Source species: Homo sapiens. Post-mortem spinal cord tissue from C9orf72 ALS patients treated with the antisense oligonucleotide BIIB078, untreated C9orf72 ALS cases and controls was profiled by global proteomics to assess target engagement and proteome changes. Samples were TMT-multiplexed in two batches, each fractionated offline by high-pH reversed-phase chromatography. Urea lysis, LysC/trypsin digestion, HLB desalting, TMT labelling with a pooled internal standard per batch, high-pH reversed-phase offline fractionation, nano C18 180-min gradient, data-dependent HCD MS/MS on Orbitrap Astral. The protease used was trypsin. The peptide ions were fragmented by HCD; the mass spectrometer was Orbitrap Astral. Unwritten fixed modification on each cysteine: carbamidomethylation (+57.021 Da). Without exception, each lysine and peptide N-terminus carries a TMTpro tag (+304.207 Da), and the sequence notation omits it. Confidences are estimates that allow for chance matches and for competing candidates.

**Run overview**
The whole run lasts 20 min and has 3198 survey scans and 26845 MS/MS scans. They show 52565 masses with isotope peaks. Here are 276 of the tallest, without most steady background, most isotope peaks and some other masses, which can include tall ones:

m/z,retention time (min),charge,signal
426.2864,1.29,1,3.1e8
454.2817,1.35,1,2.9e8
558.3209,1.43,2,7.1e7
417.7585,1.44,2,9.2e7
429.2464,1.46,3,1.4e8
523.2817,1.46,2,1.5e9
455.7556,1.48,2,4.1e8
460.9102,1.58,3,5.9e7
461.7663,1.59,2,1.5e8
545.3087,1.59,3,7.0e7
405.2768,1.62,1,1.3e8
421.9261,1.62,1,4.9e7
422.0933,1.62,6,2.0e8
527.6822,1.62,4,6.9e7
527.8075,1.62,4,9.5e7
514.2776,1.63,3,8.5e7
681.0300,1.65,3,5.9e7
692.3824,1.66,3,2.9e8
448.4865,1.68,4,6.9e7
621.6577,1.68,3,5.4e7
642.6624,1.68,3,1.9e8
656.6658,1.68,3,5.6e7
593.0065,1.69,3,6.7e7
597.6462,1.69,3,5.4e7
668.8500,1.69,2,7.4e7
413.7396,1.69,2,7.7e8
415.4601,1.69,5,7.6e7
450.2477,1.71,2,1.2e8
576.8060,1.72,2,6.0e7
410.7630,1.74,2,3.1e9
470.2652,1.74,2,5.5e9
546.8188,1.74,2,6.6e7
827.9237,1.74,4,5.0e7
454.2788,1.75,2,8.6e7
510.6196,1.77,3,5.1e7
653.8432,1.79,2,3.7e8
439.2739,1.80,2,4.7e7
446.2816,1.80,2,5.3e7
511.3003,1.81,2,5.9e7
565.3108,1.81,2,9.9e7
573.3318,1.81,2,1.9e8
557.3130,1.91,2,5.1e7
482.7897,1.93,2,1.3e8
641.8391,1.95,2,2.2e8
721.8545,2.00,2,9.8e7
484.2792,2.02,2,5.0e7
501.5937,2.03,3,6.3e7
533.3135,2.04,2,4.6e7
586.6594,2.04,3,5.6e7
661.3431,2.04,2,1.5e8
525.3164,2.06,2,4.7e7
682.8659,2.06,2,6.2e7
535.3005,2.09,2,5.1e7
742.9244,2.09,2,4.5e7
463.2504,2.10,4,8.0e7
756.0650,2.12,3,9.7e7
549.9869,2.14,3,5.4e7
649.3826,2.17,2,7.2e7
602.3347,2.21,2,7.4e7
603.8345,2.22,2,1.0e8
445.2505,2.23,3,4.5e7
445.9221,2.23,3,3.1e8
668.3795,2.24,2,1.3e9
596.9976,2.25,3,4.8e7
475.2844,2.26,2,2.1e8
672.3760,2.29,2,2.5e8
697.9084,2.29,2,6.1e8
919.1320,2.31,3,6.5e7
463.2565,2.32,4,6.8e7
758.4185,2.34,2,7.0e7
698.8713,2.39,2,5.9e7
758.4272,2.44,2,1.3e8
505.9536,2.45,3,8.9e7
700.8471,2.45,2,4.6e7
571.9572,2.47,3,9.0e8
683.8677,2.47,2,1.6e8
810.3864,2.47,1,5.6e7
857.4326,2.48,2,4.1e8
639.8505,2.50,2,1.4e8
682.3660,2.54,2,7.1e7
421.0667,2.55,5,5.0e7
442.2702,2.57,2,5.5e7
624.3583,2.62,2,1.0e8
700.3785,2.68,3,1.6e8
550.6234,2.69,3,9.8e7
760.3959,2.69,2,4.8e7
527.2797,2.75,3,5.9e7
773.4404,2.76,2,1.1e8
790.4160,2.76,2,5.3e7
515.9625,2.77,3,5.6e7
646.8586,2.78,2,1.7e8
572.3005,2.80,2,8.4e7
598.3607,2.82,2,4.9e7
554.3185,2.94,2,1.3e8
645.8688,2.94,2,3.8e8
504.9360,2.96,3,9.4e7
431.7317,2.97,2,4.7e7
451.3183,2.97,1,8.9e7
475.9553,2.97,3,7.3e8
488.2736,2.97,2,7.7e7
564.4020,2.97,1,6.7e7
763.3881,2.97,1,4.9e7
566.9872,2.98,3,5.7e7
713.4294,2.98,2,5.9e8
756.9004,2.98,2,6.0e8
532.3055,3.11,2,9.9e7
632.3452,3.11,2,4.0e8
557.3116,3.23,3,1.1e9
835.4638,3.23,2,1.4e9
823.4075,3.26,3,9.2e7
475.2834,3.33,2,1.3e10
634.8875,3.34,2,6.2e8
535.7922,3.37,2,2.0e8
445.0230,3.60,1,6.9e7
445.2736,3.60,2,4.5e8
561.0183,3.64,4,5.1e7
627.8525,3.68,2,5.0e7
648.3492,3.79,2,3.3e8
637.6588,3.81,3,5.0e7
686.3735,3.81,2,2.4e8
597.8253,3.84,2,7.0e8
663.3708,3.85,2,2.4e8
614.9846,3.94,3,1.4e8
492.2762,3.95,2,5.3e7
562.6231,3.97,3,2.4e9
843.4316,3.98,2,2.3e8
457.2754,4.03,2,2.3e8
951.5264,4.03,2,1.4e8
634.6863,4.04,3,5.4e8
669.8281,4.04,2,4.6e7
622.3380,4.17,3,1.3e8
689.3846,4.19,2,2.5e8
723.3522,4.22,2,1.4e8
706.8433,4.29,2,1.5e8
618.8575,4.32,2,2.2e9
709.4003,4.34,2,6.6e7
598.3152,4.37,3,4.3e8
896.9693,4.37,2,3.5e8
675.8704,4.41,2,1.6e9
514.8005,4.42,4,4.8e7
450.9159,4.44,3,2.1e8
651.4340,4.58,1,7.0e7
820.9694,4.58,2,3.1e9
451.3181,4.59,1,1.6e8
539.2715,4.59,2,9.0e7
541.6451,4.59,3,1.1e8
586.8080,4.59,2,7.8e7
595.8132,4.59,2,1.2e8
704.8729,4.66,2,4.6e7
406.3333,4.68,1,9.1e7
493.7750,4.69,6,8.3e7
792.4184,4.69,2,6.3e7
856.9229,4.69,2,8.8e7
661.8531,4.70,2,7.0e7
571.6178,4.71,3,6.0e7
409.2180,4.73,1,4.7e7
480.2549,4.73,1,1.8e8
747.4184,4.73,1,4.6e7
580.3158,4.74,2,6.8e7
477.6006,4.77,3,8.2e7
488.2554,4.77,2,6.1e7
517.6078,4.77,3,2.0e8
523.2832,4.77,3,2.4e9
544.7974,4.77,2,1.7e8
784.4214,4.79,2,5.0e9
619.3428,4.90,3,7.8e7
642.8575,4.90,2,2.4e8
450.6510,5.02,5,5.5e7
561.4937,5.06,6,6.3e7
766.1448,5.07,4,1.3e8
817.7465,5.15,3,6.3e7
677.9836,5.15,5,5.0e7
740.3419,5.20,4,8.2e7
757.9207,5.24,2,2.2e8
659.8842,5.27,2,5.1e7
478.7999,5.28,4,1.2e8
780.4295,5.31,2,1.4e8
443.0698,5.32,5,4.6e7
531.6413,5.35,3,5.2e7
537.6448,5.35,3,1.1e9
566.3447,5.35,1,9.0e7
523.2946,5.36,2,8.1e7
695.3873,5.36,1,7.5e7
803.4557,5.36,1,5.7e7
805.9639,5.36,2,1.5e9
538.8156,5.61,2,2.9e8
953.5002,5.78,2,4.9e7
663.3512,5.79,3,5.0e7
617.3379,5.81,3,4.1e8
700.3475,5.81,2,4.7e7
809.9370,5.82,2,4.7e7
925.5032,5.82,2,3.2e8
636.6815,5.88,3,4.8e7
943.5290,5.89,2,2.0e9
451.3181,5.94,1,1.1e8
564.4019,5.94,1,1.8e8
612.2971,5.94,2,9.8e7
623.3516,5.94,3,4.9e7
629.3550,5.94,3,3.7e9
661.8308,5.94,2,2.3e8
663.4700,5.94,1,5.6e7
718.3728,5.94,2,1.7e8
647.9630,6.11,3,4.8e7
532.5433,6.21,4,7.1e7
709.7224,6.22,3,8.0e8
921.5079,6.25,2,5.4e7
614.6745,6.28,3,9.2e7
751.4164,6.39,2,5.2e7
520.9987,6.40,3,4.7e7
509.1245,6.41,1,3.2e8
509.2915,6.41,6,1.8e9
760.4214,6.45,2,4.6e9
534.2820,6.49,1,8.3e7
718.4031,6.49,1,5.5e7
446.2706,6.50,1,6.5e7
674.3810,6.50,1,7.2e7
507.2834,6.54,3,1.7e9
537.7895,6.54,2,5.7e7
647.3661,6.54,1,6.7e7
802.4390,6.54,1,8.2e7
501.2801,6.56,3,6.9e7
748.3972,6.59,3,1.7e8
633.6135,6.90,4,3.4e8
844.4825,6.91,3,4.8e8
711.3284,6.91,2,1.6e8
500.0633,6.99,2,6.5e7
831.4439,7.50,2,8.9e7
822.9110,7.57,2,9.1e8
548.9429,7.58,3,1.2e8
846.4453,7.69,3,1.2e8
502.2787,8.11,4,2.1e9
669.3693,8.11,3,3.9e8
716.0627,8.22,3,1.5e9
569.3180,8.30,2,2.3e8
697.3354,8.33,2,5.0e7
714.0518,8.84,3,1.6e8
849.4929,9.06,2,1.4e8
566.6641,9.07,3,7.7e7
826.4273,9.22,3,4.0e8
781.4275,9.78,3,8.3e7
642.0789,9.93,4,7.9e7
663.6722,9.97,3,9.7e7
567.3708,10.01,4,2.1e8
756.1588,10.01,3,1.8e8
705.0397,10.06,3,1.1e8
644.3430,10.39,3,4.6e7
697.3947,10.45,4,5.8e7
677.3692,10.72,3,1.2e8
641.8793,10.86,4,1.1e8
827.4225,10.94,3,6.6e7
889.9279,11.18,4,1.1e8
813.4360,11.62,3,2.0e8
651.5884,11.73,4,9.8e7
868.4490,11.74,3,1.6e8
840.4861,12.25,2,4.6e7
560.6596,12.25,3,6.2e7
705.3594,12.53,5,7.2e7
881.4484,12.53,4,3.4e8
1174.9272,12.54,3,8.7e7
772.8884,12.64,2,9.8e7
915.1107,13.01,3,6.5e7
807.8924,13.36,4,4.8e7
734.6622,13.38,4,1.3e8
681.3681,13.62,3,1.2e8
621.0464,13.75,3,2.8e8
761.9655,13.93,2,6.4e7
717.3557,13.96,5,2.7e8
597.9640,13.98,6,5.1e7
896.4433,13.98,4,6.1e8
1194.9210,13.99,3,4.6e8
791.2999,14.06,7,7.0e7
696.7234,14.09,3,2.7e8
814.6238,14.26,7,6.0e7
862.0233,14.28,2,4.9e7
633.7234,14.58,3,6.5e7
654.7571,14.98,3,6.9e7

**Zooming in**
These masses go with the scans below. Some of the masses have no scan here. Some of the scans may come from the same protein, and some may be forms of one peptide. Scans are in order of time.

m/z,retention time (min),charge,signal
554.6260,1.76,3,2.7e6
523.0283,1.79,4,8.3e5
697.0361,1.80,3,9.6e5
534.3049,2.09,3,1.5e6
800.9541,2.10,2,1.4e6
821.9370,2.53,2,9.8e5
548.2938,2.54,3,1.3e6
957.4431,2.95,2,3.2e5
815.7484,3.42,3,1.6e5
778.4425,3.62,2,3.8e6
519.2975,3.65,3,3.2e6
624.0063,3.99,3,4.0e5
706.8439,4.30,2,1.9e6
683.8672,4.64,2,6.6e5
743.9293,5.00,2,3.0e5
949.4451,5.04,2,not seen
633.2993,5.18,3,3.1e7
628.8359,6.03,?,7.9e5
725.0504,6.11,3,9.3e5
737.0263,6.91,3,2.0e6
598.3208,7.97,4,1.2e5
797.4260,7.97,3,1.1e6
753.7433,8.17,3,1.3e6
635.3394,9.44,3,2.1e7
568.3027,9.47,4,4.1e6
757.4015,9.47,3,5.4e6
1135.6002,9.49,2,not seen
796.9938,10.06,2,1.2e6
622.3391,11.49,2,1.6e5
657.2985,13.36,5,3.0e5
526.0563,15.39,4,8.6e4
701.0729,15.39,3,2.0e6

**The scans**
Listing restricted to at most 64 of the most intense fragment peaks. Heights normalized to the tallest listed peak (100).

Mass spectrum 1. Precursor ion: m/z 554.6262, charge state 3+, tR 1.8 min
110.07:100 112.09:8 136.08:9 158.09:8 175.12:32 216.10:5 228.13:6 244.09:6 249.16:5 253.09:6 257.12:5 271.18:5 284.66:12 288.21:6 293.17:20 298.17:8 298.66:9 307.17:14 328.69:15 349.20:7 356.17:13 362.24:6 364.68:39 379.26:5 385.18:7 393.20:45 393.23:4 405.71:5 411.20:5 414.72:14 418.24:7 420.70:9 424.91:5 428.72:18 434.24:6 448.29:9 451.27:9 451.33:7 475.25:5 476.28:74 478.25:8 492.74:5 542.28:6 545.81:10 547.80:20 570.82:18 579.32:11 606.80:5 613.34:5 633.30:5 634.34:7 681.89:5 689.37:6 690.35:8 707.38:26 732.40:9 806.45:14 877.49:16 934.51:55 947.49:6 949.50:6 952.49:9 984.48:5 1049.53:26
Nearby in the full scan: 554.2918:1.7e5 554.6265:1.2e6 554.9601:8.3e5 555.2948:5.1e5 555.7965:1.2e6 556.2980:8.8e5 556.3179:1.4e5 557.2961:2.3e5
What it could be: {"GNHDGAVQQYIR": 0.99}
Source protein: Vacuolar protein sorting-associated protein 11 homolog (VPS11, Q9H270)
Marked peaks:
- 175.12: y1 +R
- 288.21: y2 +I
- 451.27: y3 +Y
- 579.32: y4 +Q
- 707.38: y5 +Q
- 806.45: y6 +V
- 877.49: y7 +A
- 934.51: y8 +G
- 1049.53: y9 +D
- 362.24: b1 +G
- 476.28: b2 +N
- 613.34: b3 +H
- 307.17: b3++
- 364.68: b4++ +D
- 393.20: b5++ +G
- 428.72: b6++ +A
- 478.25: b7++ +V
- 542.28: b8++ +Q
- 158.09: y1-NH3
- 271.18: y2-NH3
- 434.24: y3-NH3
- 690.35: y5-NH3
- 298.17: b3-H2O++
- 298.66: b3-NH3++
- 356.17: b4-NH3++
- 448.29: a2
- 228.13: int VQ
- 244.09: int DGA
- 253.09: int HD
- 257.12: int QQ
- 110.07: imm H
- 112.09: imm R-NH3
- 136.08: imm Y

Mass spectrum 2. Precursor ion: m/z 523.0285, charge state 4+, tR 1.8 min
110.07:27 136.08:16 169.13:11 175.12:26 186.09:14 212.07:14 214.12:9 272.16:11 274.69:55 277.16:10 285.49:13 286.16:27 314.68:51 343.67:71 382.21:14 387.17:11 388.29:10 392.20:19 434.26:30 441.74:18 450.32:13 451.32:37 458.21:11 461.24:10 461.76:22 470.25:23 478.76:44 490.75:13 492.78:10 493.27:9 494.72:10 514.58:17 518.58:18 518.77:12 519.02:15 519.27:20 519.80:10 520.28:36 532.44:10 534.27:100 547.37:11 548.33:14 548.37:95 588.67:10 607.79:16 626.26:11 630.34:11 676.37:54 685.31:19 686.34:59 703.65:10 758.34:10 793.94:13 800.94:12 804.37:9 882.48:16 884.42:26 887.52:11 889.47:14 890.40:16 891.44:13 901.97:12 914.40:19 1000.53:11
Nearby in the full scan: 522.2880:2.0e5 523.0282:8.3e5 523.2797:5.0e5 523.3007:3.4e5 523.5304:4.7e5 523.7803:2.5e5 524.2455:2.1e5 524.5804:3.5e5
What it could be: {"EHDPVGQM[Oxidation]VNNPK": 0.99}
Source protein: Exportin-2 (CSE1L, P55060)
Marked peaks:
- 451.32: y1 +K
- 548.37: y2 +P
- 274.69: y2++
- 434.26: b1 +E
- 286.16: b2++ +H
- 686.34: b3 +D
- 343.67: b3++
- 392.20: b4++ +P
- 441.74: b5++ +V
- 470.25: b6++ +G
- 534.27: b7++ +Q
- 607.79: b8++ +M[Oxidation]
- 277.16: b2-H2O++
- 461.24: b6-H2O++
- 518.77: precursor-NH3++++
- 186.09: int GQ
- 214.12: int VN
- 382.21: int PVGQ
- 110.07: imm H
- 519.02: precursor-NH3++++ isotope

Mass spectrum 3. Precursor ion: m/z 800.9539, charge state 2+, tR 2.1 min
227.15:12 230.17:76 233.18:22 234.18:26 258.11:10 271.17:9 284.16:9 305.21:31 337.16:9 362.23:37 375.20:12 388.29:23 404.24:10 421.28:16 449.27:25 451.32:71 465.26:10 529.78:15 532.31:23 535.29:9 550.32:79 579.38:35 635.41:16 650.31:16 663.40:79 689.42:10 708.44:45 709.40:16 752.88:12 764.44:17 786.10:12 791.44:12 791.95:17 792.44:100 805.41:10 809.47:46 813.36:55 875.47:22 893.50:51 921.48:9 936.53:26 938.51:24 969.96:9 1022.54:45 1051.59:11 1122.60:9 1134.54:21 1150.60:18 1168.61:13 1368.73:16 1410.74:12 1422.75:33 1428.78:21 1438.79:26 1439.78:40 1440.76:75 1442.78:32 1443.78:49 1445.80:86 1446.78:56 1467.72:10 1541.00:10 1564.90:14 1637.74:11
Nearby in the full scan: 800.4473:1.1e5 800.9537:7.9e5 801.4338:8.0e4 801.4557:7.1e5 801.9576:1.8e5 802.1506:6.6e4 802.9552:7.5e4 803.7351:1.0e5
What it could be: {"GSTIETEQK": 0.99}
Source protein: Protein enabled homolog (ENAH, Q8N8S7)
Marked peaks:
- 451.32: y1 +K
- 579.38: y2 +Q
- 809.47: y4 +TE
- 938.51: y5 +E
- 1051.59: y6 +I
- 362.23: b1 +G
- 449.27: b2 +S
- 550.32: b3 +T
- 663.40: b4 +I
- 792.44: b5 +E
- 893.50: b6 +T
- 1022.54: b7 +E
- 1150.60: b8 +Q
- 791.44: y4-H2O
- 921.48: y5-NH3
- 532.31: b3-H2O
- 875.47: b6-H2O
- 421.28: a2
- 635.41: a4
- 764.44: a5
- 1122.60: a8
- 791.95: precursor-H2O++
- 258.11: int EQ
- 305.21: cleaved tag

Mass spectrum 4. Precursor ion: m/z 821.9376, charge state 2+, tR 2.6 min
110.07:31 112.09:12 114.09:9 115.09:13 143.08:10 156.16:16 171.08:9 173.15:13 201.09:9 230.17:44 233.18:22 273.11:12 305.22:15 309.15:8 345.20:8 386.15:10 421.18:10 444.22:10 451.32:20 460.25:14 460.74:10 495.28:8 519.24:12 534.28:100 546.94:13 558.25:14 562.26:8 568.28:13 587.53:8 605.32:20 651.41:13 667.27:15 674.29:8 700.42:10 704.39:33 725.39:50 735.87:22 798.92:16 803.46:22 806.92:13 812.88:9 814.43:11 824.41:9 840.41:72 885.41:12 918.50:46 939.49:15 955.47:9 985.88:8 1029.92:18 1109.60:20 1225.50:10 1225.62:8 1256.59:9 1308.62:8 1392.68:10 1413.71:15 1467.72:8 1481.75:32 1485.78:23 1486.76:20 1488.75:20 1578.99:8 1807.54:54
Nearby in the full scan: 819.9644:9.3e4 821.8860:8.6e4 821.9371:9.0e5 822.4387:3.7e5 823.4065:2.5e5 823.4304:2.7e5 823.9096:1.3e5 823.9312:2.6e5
What it could be: {"GGN[Deamidated]AVVDGCGK": 0.98}
Source protein: Glutamate--cysteine ligase catalytic subunit (GCLC, P48506)
Marked peaks:
- 451.32: y1 +K
- 725.39: y4 +GCG
- 840.41: y5 +D
- 939.49: y6 +V
- 1109.60: y8 +AV
- 534.28: b3 +GGN[Deamidated]
- 605.32: b4 +A
- 704.39: b5 +V
- 803.46: b6 +V
- 918.50: b7 +D
- 305.22: cleaved tag

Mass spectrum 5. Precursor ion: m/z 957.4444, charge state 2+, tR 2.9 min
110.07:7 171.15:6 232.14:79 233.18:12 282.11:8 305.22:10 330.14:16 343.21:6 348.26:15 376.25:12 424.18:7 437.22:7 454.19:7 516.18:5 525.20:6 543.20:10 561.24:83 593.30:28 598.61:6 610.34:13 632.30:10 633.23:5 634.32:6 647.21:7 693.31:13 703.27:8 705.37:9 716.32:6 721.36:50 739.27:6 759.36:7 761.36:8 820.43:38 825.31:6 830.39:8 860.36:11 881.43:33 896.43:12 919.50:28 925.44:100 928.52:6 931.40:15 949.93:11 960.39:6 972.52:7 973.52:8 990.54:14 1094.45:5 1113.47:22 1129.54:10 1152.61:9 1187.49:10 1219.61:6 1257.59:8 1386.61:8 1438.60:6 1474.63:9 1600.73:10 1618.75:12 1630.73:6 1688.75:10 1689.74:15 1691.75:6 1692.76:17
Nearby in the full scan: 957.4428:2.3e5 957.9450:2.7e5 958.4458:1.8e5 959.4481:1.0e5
What it could be: {"AGCQVVAPSDMM[Oxidation]DGR": 0.50, "AGCQVVAPSDM[Oxidation]MDGR": 0.45}
The peaks do not settle the modification site.
Source protein: Delta-aminolevulinic acid dehydratase (ALAD, P13716)
Marked peaks, assuming the first:
- 232.14: y2 +GR
- 1094.45: y10
- 376.25: b1 +A
- 593.30: b3 +GC
- 721.36: b4 +Q
- 820.43: b5 +V
- 919.50: b6 +V
- 330.14: y3-NH3
- 561.24: y5-CH4SO
- 860.36: y8-CH4SO
- 1257.59: y12-CH4SO
- 1474.63: y14-CH4SO
- 972.52: b7-H2O
- 1618.75: b13-CH4SO
- 348.26: a1
- 925.44: precursor-CH4SO++
- 305.22: cleaved tag

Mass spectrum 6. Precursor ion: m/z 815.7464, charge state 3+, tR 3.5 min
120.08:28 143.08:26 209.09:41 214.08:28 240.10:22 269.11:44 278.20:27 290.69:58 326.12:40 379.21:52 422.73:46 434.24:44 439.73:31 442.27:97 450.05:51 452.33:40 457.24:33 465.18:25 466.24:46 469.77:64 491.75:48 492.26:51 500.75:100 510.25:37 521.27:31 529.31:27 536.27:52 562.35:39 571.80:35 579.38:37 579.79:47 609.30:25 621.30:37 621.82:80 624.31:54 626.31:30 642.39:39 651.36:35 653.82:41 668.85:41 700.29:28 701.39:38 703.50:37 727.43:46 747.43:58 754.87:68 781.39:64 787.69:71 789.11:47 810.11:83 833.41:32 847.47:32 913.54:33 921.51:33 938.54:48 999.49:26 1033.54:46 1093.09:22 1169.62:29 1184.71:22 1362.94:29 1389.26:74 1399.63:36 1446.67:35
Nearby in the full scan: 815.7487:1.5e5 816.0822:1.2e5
What it could be: {"HSLN[Deamidated]SSSASTTEPDFQK": 0.98}
Source protein: Leucine-rich PPR motif-containing protein, mitochondrial (LRPPRC, P42704)
Marked peaks:
- 579.38: y2 +QK
- 938.54: y5 +PDF
- 469.77: y5++
- 442.27: b1 +H
- 529.31: b2 +S
- 642.39: b3 +L
- 379.21: b4++ +N[Deamidated]
- 422.73: b5++ +S
- 466.24: b6++ +S
- 562.35: y2-NH3
- 921.51: y5-NH3
- 457.24: b6-H2O++
- 500.75: b7-H2O++
- 536.27: b8-H2O++
- 579.79: b9-H2O++
- 120.08: imm F

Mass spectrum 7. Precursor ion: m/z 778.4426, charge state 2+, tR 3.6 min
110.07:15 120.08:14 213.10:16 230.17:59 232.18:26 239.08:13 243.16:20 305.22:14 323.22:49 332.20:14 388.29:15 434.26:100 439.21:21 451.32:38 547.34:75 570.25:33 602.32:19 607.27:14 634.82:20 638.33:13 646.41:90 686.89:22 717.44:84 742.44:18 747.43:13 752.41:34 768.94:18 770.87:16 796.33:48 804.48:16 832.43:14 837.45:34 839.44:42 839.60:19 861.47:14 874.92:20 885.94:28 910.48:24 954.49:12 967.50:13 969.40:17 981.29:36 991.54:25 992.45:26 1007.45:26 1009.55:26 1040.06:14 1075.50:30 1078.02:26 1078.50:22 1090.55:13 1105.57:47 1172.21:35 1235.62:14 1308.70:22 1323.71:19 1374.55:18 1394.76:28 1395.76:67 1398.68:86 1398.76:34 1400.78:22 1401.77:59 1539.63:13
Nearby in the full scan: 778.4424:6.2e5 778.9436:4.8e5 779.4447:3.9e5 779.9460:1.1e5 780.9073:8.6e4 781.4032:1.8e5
What it could be: {"ELVASGEN[Deamidated]K": 0.95}
Source protein: Glutaminase kidney isoform, mitochondrial (GLS, O94925)
Marked peaks:
- 451.32: y1 +K
- 752.41: y4 +GEN[Deamidated]
- 839.44: y5 +S
- 910.48: y6 +A
- 1009.55: y7 +V
- 434.26: b1 +E
- 547.34: b2 +L
- 646.41: b3 +V
- 717.44: b4 +A
- 804.48: b5 +S
- 1105.57: b8 +GEN[Deamidated]
- 991.54: y7-H2O
- 305.22: cleaved tag

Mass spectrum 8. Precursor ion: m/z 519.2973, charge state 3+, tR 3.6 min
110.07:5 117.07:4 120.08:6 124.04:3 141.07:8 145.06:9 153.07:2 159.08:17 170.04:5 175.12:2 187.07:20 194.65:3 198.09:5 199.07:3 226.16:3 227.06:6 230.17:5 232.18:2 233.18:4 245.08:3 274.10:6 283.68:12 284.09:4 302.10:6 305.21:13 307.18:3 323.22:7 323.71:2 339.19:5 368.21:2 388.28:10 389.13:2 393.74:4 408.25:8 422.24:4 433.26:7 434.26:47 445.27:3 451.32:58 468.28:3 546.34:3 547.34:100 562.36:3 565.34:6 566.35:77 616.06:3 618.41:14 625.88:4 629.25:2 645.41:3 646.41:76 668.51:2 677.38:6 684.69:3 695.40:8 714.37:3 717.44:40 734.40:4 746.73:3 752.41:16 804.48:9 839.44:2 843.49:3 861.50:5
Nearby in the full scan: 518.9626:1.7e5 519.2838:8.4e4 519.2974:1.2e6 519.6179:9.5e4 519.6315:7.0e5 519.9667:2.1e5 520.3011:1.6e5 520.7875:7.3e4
Same neutral mass as scan 7, in a different charge state and at about the same time. Shared peaks include that scan's b1, b2, b3, b4, b5, y1, y4 and y5.
What it could be: {"ELVASGEN[Deamidated]K": 0.99}
Source protein: Glutaminase kidney isoform, mitochondrial (GLS, O94925)
Marked peaks:
- 451.32: y1 +K
- 226.16: y1++
- 566.35: y2 +N[Deamidated]
- 283.68: y2++
- 752.41: y4 +GE
- 839.44: y5 +S
- 434.26: b1 +E
- 547.34: b2 +L
- 646.41: b3 +V
- 717.44: b4 +A
- 804.48: b5 +S
- 861.50: b6 +G
- 677.38: y3-H2O
- 339.19: y3-H2O++
- 734.40: y4-H2O
- 843.49: b6-H2O
- 618.41: a3
- 117.07: int SG-CO
- 141.07: int AS-H2O
- 145.06: int SG
- 159.08: int AS
- 187.07: int GE
- 227.06: int EN[Deamidated]-H2O
- 245.08: int EN[Deamidated]
- 274.10: int SGE
- 284.09: int GEN[Deamidated]-H2O
- 302.10: int GEN[Deamidated]
- 389.13: int SGEN[Deamidated]
- 305.21: cleaved tag

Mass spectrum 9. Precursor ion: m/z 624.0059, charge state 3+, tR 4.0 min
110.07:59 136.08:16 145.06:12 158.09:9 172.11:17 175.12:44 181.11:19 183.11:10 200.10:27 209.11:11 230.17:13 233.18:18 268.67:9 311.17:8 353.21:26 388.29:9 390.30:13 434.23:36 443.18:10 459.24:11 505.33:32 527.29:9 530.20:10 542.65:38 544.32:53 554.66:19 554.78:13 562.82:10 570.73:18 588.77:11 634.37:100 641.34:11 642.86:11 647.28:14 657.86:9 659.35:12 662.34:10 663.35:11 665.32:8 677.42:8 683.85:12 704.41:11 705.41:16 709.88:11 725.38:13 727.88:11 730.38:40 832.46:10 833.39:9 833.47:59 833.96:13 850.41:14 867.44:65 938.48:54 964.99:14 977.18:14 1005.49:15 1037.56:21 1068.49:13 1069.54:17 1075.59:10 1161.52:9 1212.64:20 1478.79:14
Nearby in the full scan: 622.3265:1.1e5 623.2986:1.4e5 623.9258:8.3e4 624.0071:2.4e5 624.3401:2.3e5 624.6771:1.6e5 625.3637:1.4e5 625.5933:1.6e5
What it could be: {"SLEAQVAHADQQLR": 0.99}
Source protein: Nuclear mitotic apparatus protein 1 (NUMA1, Q14980)
Marked peaks:
- 175.12: y1 +R
- 544.32: y4 +QQL
- 659.35: y5 +D
- 730.38: y6 +A
- 867.44: y7 +H
- 434.23: y7++
- 938.48: y8 +A
- 1037.56: y9 +V
- 1478.79: y13
- 505.33: b2 +SL
- 634.37: b3 +E
- 705.41: b4 +A
- 833.47: b5 +Q
- 727.88: b11++
- 158.09: y1-NH3
- 527.29: y4-NH3
- 641.34: y5-H2O
- 850.41: y7-NH3
- 172.11: int AQ-CO
- 181.11: int AH-CO
- 200.10: int AQ
- 209.11: int AH
- 110.07: imm H

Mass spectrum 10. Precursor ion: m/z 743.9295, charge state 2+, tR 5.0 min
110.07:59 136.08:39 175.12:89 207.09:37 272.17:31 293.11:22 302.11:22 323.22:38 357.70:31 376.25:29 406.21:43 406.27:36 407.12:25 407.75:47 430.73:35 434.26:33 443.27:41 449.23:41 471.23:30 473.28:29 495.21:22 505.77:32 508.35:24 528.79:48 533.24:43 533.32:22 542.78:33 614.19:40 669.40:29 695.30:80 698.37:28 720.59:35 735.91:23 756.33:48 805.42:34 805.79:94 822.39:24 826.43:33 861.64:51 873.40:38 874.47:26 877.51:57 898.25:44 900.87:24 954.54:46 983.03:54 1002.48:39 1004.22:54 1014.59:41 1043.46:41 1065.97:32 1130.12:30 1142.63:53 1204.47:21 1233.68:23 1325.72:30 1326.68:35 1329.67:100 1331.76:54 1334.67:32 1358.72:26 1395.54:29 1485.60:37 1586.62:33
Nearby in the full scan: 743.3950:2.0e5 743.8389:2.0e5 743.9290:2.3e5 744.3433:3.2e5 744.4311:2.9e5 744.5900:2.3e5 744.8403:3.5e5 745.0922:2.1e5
What it could be: {"EVPLAAEQVAR": 0.90}
Source protein: Zinc finger FYVE domain-containing protein 26 (ZFYVE26, Q68DK2)
Marked peaks:
- 175.12: y1 +R
- 473.28: y4 +QVA
- 954.54: y9
- 434.26: b1 +E
- 533.32: b2 +V
- 1014.59: b7
- 1142.63: b8 +Q

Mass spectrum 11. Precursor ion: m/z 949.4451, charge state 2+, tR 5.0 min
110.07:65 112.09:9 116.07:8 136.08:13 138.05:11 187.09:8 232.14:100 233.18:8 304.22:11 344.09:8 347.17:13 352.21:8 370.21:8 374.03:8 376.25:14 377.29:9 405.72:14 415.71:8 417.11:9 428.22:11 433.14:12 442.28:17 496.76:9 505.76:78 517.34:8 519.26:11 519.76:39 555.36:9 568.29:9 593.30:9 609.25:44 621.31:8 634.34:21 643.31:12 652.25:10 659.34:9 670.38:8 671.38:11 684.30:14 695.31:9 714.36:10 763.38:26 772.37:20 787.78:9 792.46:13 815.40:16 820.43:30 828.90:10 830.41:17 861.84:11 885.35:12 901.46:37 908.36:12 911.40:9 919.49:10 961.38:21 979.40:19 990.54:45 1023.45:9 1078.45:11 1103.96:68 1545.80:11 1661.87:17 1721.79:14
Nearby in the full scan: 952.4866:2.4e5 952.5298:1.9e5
What it could be: {"AGCQVVAPSDMMDGR": 0.99}
Source protein: Delta-aminolevulinic acid dehydratase (ALAD, P13716)
Marked peaks:
- 232.14: y2 +GR
- 347.17: y3 +D
- 609.25: y5 +MM
- 908.36: y8 +PSD
- 979.40: y9 +A
- 1078.45: y10 +V
- 376.25: b1 +A
- 593.30: b3 +GC
- 820.43: b5 +QV
- 919.49: b6 +V
- 990.54: b7 +A
- 961.38: y9-H2O
- 112.09: imm R-NH3

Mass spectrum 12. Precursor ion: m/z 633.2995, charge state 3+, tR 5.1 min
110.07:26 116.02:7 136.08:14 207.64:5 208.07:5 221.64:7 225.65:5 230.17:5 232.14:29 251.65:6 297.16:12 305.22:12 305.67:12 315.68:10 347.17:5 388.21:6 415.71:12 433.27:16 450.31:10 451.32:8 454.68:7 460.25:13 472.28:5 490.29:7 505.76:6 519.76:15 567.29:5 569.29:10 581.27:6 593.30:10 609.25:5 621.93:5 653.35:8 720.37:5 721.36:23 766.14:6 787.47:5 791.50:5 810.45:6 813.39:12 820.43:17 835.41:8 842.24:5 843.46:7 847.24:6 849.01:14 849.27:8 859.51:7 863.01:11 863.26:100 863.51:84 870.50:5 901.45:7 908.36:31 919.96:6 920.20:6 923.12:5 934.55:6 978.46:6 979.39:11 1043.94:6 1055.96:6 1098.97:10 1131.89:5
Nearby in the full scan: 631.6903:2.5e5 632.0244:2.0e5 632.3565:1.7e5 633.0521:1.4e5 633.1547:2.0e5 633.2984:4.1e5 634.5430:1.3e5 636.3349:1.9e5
Same neutral mass as scan 11, at another charge and at about the same time. The peaks in common include that scan's b3, b5, y2, y3, y5, y8 and y9.
What it could be: {"AGCQVVAPSDMMDGR": 0.99}
Source protein: Delta-aminolevulinic acid dehydratase (ALAD, P13716)
Marked peaks:
- 232.14: y2 +GR
- 347.17: y3 +D
- 609.25: y5 +MM
- 908.36: y8 +PSD
- 454.68: y8++
- 979.39: y9 +A
- 433.27: b2 +AG
- 593.30: b3 +C
- 721.36: b4 +Q
- 820.43: b5 +V

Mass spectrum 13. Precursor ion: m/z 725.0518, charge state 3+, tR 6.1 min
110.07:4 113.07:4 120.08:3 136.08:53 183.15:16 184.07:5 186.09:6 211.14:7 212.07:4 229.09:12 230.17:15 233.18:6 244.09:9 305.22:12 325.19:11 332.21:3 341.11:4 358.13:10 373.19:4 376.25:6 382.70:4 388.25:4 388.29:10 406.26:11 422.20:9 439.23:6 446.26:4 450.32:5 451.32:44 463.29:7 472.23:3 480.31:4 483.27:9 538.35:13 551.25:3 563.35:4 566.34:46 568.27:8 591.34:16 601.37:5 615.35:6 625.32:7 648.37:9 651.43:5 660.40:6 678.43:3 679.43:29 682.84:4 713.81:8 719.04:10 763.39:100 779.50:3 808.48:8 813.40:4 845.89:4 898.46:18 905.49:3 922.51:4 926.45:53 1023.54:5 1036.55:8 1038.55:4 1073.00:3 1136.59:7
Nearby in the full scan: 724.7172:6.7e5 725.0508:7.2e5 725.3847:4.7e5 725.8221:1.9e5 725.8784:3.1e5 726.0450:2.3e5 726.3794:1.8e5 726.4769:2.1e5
What it could be: {"TGQGDYPLNNELDK isolated at M+1": 0.99}
Source protein: E3 UFM1-protein ligase 1 (UFL1, O94874)
Marked peaks:
- 451.32: y1 +K
- 566.34: y2 +D
- 679.43: y3 +L
- 808.48: y4 +E
- 922.51: y5 +N
- 1036.55: y6 +N
- 406.26: b1 +T
- 463.29: b2 +G
- 591.34: b3 +Q
- 648.37: b4 +G
- 763.39: b5 +D
- 926.45: b6 +Y
- 1136.59: b8 +PL
- 905.49: y5-NH3
- 615.35: y8-NH3++
- 563.35: a3
- 898.46: a6
- 719.04: precursor-NH3+++
- 183.15: int PL-CO
- 186.09: int GQ
- 211.14: int PL
- 229.09: int NN
- 244.09: int NE
- 325.19: int PLN
- 358.13: int NNE
- 439.23: int PLNN
- 568.27: int PLNNE
- 136.08: imm Y
- 305.22: cleaved tag

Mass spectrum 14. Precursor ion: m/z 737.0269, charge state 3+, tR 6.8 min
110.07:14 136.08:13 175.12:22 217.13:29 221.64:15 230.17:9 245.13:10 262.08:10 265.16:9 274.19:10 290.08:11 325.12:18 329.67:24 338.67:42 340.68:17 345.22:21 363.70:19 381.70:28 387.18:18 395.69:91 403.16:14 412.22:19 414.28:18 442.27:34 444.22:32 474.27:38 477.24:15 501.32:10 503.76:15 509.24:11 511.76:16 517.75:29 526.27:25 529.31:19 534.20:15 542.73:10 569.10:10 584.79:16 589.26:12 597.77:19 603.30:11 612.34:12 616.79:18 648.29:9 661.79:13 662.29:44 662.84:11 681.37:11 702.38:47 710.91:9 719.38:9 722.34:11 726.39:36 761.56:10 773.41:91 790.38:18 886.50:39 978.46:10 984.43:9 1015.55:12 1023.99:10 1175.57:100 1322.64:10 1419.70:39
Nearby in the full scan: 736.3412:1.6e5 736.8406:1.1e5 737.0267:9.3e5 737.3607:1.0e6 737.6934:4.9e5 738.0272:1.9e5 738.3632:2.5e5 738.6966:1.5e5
What it could be: {"HSM[Oxidation]NPFCEIAVEEAVR": 0.99}
Source protein: Electron transfer flavoprotein subunit beta (ETFB, P38117)
Marked peaks:
- 175.12: y1 +R
- 274.19: y2 +V
- 345.22: y3 +A
- 474.27: y4 +E
- 603.30: y5 +E
- 702.38: y6 +V
- 773.41: y7 +A
- 886.50: y8 +I
- 1015.55: y9 +E
- 1175.57: y10 +C
- 1322.64: y11 +F
- 1419.70: y12 +P
- 442.27: b1 +H
- 221.64: b1++
- 529.31: b2 +S
- 265.16: b2++
- 338.67: b3++ +M[Oxidation]
- 790.38: b4 +N
- 395.69: b4++
- 444.22: b5++ +P
- 517.75: b6++ +F
- 597.77: b7++ +C
- 662.29: b8++ +E
- 612.34: b3-CH4SO
- 329.67: b3-H2O++
- 726.39: b4-CH4SO
- 387.18: b4-NH3++
- 509.24: b6-NH3++
- 589.26: b7-NH3++
- 414.28: a1
- 217.13: int PF-CO
- 245.13: int PF
- 262.08: int M[Oxidation]N
- 290.08: int CE
- 403.16: int CEI
- 534.20: int PFCE
- 110.07: imm H

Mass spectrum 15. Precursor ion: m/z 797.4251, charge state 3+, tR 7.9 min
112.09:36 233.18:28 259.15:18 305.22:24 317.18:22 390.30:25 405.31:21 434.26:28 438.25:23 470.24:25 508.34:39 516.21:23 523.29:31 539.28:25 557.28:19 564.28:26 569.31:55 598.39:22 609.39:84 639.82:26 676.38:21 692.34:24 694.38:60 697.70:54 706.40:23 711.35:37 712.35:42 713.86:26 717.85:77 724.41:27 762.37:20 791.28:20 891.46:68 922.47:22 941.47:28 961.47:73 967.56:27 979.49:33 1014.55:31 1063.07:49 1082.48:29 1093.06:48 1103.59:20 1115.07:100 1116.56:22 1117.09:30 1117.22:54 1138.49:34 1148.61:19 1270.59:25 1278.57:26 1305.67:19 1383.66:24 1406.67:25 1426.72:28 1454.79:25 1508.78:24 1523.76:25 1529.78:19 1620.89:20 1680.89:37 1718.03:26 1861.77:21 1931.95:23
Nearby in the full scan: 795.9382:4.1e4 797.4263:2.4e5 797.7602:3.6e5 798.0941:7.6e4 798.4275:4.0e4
What it could be: {"EEFDRLDSSAVLDTGK": 0.90}
Source protein: Leucine-rich PPR motif-containing protein, mitochondrial (LRPPRC, P42704)
Marked peaks:
- 508.34: y2 +GK
- 609.39: y3 +T
- 724.41: y4 +D
- 1680.89: y13
- 434.26: b1 +E
- 1383.66: b9
- 692.34: b9++
- 891.46: b13++
- 706.40: y4-H2O
- 539.28: b6-NH3++
- 639.82: b8-H2O++
- 961.47: b15-H2O++
- 112.09: imm R-NH3
- 305.22: cleaved tag

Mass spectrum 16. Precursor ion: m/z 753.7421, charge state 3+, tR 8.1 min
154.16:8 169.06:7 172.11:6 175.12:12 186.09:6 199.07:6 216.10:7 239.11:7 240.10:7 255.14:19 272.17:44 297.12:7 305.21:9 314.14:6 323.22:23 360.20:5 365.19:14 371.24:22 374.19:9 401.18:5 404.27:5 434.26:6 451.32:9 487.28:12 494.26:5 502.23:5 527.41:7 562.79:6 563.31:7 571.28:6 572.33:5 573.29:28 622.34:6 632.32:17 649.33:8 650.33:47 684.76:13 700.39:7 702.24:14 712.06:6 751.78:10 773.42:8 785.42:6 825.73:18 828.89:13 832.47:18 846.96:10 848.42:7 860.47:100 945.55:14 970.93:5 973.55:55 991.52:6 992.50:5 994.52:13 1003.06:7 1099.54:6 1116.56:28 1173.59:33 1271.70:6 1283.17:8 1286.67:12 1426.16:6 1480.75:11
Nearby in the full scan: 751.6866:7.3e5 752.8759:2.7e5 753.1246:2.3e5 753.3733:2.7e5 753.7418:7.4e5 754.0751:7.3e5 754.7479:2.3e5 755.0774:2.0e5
What it could be: {"EESPLLIGQQSTVSDVPR": 0.99}
Source protein: Fibronectin (FN1, P02751)
Marked peaks:
- 175.12: y1 +R
- 272.17: y2 +P
- 371.24: y3 +V
- 573.29: y5 +SD
- 773.42: y7 +TV
- 1116.56: y10 +QQS
- 1173.59: y11 +G
- 1286.67: y12 +I
- 700.39: y13++ +L
- 434.26: b1 +E
- 563.31: b2 +E
- 650.33: b3 +S
- 860.47: b5 +PL
- 973.55: b6 +L
- 1271.70: b9 +IGQ
- 255.14: y2-NH3
- 1099.54: y10-NH3
- 632.32: b3-H2O
- 622.34: a3
- 832.47: a5
- 945.55: a6
- 186.09: int GQ
- 216.10: int QS
- 314.14: int GQQ
- 401.18: int GQQS
- 305.21: cleaved tag

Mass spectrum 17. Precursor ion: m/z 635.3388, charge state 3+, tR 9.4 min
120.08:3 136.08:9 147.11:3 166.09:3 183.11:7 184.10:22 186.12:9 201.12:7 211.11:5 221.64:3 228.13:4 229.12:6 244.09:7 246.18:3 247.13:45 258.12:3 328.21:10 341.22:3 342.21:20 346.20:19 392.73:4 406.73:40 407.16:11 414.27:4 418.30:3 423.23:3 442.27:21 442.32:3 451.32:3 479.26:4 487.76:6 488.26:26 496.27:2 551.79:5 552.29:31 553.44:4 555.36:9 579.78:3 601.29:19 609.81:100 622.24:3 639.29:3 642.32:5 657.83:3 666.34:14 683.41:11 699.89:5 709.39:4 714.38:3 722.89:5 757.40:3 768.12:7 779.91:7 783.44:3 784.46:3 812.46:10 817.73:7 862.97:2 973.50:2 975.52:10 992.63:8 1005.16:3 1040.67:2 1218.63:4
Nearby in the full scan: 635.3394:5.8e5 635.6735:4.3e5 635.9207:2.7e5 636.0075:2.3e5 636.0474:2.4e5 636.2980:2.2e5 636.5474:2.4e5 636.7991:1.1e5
What it could be: unassigned

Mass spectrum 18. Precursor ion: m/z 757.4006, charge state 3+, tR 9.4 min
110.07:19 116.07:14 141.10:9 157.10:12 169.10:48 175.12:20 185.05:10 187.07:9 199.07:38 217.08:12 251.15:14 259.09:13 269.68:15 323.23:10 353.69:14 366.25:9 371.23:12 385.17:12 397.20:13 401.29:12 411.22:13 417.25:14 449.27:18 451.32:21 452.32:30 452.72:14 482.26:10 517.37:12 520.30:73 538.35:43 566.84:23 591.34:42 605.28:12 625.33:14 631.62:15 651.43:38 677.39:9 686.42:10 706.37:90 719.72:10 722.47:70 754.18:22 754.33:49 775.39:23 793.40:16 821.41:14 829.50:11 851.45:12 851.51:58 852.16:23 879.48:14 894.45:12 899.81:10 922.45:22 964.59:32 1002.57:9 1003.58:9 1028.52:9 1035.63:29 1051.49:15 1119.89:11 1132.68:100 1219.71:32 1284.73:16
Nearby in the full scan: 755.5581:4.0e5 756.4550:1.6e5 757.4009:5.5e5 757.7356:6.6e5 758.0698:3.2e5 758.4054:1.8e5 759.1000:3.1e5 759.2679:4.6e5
What it could be: {"GSAADSEESPAIEAIHLLR": 0.99}
Source protein: Delta-aminolevulinic acid dehydratase (ALAD, P13716)
Marked peaks:
- 175.12: y1 +R
- 401.29: y3 +LL
- 538.35: y4 +H
- 269.68: y4++
- 651.43: y5 +I
- 722.47: y6 +A
- 851.51: y7 +E
- 964.59: y8 +I
- 1035.63: y9 +A
- 1132.68: y10 +P
- 566.84: y10++
- 1219.71: y11 +S
- 449.27: b2 +GS
- 520.30: b3 +A
- 591.34: b4 +A
- 706.37: b5 +D
- 793.40: b6 +S
- 922.45: b7 +E
- 1051.49: b8 +E
- 417.25: y7-H2O++
- 775.39: b6-H2O
- 894.45: a7
- 141.10: int PA-CO
- 169.10: int PA
- 187.07: int AD
- 199.07: int SE-H2O
- 217.08: int SE
- 251.15: int IH
- 259.09: int EE
- 385.17: int ESPA
- 411.22: int PAIE
- 482.26: int PAIEA
- 110.07: imm H

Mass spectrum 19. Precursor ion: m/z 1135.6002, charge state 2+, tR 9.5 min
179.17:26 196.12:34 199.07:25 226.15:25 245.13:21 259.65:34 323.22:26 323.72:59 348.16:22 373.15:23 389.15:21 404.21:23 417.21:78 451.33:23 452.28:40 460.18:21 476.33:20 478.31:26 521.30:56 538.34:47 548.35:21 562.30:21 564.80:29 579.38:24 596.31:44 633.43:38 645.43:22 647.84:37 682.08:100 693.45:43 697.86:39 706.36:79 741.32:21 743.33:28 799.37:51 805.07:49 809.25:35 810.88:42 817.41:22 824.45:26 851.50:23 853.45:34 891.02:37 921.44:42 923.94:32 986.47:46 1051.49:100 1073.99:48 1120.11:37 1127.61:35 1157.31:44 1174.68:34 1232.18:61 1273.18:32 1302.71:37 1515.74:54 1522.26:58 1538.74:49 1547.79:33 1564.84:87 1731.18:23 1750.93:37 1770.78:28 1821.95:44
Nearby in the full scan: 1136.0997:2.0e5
Same neutral mass as scan 18, at another charge and at about the same time. Shared peaks include scan 18's b5, b8, y4 and y7.
What it could be: {"GSAADSEESPAIEAIHLLR": 0.90}
Source protein: Delta-aminolevulinic acid dehydratase (ALAD, P13716)
Marked peaks:
- 538.34: y4
- 851.50: y7 +EAI
- 1564.84: y14
- 1750.93: y16 +AD
- 1821.95: y17 +A
- 706.36: b5
- 1051.49: b8 +SEE
- 1547.79: y14-NH3

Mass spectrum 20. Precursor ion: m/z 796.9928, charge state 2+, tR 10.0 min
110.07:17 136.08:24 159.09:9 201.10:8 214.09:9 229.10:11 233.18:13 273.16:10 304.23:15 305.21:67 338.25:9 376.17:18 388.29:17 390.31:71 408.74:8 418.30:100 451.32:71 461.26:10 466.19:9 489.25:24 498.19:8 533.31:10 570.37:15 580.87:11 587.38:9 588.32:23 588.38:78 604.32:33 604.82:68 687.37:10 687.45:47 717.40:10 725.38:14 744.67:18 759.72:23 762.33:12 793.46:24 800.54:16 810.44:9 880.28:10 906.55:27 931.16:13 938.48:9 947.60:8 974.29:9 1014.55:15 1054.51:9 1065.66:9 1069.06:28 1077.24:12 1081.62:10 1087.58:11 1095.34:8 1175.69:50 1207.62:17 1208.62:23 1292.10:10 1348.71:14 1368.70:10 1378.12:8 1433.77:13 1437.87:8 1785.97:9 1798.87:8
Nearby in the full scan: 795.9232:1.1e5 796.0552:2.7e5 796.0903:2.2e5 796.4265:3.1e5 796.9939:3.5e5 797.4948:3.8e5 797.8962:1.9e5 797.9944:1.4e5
What it could be: {"IPMFIVHK": 0.99}
Source protein: Prolyl endopeptidase (PREP, P48147)
Marked peaks:
- 451.32: y1 +K
- 588.38: y2 +H
- 687.45: y3 +V
- 800.54: y4 +I
- 947.60: y5 +F
- 1175.69: y7 +PM
- 418.30: b1 +I
- 793.46: b4 +PMF
- 906.55: b5 +I
- 570.37: y2-H2O
- 390.31: a1
- 376.17: int PMF
- 489.25: int PMFI
- 588.32: int PMFIV
- 725.38: int PMFIVH
- 110.07: imm H
- 305.21: cleaved tag

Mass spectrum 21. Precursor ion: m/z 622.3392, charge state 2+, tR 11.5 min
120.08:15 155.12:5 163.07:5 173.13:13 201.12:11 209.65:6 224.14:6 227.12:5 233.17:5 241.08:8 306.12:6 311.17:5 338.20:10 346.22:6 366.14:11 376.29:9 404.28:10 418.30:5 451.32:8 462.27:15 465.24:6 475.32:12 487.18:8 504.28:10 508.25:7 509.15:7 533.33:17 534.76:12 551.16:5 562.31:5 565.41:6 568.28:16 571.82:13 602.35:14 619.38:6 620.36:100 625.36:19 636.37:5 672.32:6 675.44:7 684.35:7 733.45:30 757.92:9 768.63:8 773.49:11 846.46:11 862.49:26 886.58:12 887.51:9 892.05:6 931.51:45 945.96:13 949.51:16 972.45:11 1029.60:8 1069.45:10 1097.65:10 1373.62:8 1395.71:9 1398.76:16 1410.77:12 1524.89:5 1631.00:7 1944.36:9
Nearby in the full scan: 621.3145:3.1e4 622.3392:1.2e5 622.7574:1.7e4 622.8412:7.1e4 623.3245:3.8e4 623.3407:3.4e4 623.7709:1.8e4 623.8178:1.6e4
What it could be: {"VESLESLY": 0.95}
Source protein: Nuclear mitotic apparatus protein 1 (NUMA1, Q14980)
Marked peaks:
- 404.28: b1 +V
- 533.33: b2 +E
- 620.36: b3 +S
- 733.45: b4 +L
- 862.49: b5 +E
- 949.51: b6 +S
- 602.35: b3-H2O
- 931.51: b6-H2O
- 376.29: a1

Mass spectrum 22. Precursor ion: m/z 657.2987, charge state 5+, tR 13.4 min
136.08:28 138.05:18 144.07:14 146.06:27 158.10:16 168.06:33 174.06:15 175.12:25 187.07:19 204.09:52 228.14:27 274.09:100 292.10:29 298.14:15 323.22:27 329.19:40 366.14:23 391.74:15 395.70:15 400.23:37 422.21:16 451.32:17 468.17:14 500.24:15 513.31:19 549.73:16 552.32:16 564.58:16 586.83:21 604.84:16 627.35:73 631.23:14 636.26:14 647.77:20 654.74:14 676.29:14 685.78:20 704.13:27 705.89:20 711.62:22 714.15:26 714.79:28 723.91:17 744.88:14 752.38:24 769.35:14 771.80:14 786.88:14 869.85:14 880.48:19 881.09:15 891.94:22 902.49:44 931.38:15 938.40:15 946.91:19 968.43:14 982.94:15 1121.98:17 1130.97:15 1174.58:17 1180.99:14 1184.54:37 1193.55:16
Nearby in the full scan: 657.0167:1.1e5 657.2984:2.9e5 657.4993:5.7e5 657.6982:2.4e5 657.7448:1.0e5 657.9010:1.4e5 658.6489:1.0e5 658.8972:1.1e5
What it could be: not identified

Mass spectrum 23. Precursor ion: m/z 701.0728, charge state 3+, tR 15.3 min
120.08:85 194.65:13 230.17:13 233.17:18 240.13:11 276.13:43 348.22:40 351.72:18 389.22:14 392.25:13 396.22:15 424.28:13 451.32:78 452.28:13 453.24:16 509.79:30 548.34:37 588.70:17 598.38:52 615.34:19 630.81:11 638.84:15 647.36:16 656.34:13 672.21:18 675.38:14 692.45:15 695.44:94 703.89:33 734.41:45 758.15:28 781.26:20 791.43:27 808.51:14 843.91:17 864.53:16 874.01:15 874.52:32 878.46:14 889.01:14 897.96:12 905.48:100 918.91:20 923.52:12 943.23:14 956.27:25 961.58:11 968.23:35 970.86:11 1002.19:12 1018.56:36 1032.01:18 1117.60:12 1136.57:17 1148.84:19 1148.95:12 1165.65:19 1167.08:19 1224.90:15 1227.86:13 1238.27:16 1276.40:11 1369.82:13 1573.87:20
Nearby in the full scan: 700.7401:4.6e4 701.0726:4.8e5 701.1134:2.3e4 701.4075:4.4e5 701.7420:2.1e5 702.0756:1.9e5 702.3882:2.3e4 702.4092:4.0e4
What it could be: {"SVGWGNIFQLPFK": 0.99}
Source protein: Protein unc-93 homolog B1 (UNC93B1, Q9H1C4)
Marked peaks:
- 451.32: y1 +K
- 598.38: y2 +F
- 695.44: y3 +P
- 348.22: y3++
- 392.25: b1 +S
- 548.34: b3 +VG
- 734.41: b4 +W
- 791.43: b5 +G
- 905.48: b6 +N
- 1018.56: b7 +I
- 1165.65: b8 +F
- 276.13: int FQ
- 389.22: int IFQ
- 120.08: imm F

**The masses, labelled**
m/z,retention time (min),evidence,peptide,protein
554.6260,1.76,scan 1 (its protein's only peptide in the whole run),GNHDGAVQQYIR,VPS11 (rests on one peptide)
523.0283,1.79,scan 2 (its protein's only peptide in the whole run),EHDPVGQM[Oxidation]VNNPK,CSE1L (rests on one peptide)
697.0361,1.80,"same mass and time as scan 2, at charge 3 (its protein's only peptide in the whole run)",EHDPVGQM[Oxidation]VNNPK,CSE1L (rests on one peptide)
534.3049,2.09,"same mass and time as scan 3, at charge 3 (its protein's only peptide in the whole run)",GSTIETEQK,ENAH (rests on one peptide)
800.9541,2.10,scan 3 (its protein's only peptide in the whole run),GSTIETEQK,ENAH (rests on one peptide)
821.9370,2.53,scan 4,GGN[Deamidated]AVVDGCGK,GCLC
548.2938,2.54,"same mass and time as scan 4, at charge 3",GGN[Deamidated]AVVDGCGK,GCLC
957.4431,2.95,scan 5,AGCQVVAPSDMM[Oxidation]DGR (site uncertain),ALAD
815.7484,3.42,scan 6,HSLN[Deamidated]SSSASTTEPDFQK,LRPPRC
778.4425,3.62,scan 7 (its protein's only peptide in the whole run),ELVASGEN[Deamidated]K,GLS (rests on one peptide)
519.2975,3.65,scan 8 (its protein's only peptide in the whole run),ELVASGEN[Deamidated]K,GLS (rests on one peptide)
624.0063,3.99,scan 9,SLEAQVAHADQQLR,NUMA1
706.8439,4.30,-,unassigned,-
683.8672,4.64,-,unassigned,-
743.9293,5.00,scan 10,EVPLAAEQVAR,ZFYVE26
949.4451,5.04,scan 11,AGCQVVAPSDMMDGR,ALAD
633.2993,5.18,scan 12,AGCQVVAPSDMMDGR,ALAD
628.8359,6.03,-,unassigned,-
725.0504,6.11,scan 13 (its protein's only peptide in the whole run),TGQGDYPLNNELDK isolated at M+1,UFL1 (rests on one peptide)
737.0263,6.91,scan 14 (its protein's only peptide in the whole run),HSM[Oxidation]NPFCEIAVEEAVR,ETFB (rests on one peptide)
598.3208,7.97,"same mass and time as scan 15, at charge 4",EEFDRLDSSAVLDTGK,LRPPRC
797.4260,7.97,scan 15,EEFDRLDSSAVLDTGK,LRPPRC
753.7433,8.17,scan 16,EESPLLIGQQSTVSDVPR,FN1
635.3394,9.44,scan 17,unassigned,-
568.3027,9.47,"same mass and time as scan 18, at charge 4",GSAADSEESPAIEAIHLLR,ALAD
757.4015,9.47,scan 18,GSAADSEESPAIEAIHLLR,ALAD
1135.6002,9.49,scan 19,GSAADSEESPAIEAIHLLR,ALAD
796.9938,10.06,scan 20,IPMFIVHK,PREP
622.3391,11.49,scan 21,VESLESLY,NUMA1
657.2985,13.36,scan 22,unassigned,-
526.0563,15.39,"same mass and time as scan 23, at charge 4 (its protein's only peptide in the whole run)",SVGWGNIFQLPFK,UNC93B1 (rests on one peptide)
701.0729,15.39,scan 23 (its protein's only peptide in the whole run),SVGWGNIFQLPFK,UNC93B1 (rests on one peptide)

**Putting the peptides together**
- Scans 5, 11, 12, 18 and 19: 2 peptides of Delta-aminolevulinic acid dehydratase (ALAD, P13716). These scans cover residues 91-109 and 160-174 of its 330 residues.
- Scans 6 and 15: 2 peptides of Leucine-rich PPR motif-containing protein, mitochondrial (LRPPRC, P42704). These scans cover residues 735-750 and 1021-1037 of its 1394 residues.
- Scans 9 and 21: 2 peptides of Nuclear mitotic apparatus protein 1 (NUMA1, Q14980). These scans cover residues 1682-1695 and 1767-1774 of its 2115 residues.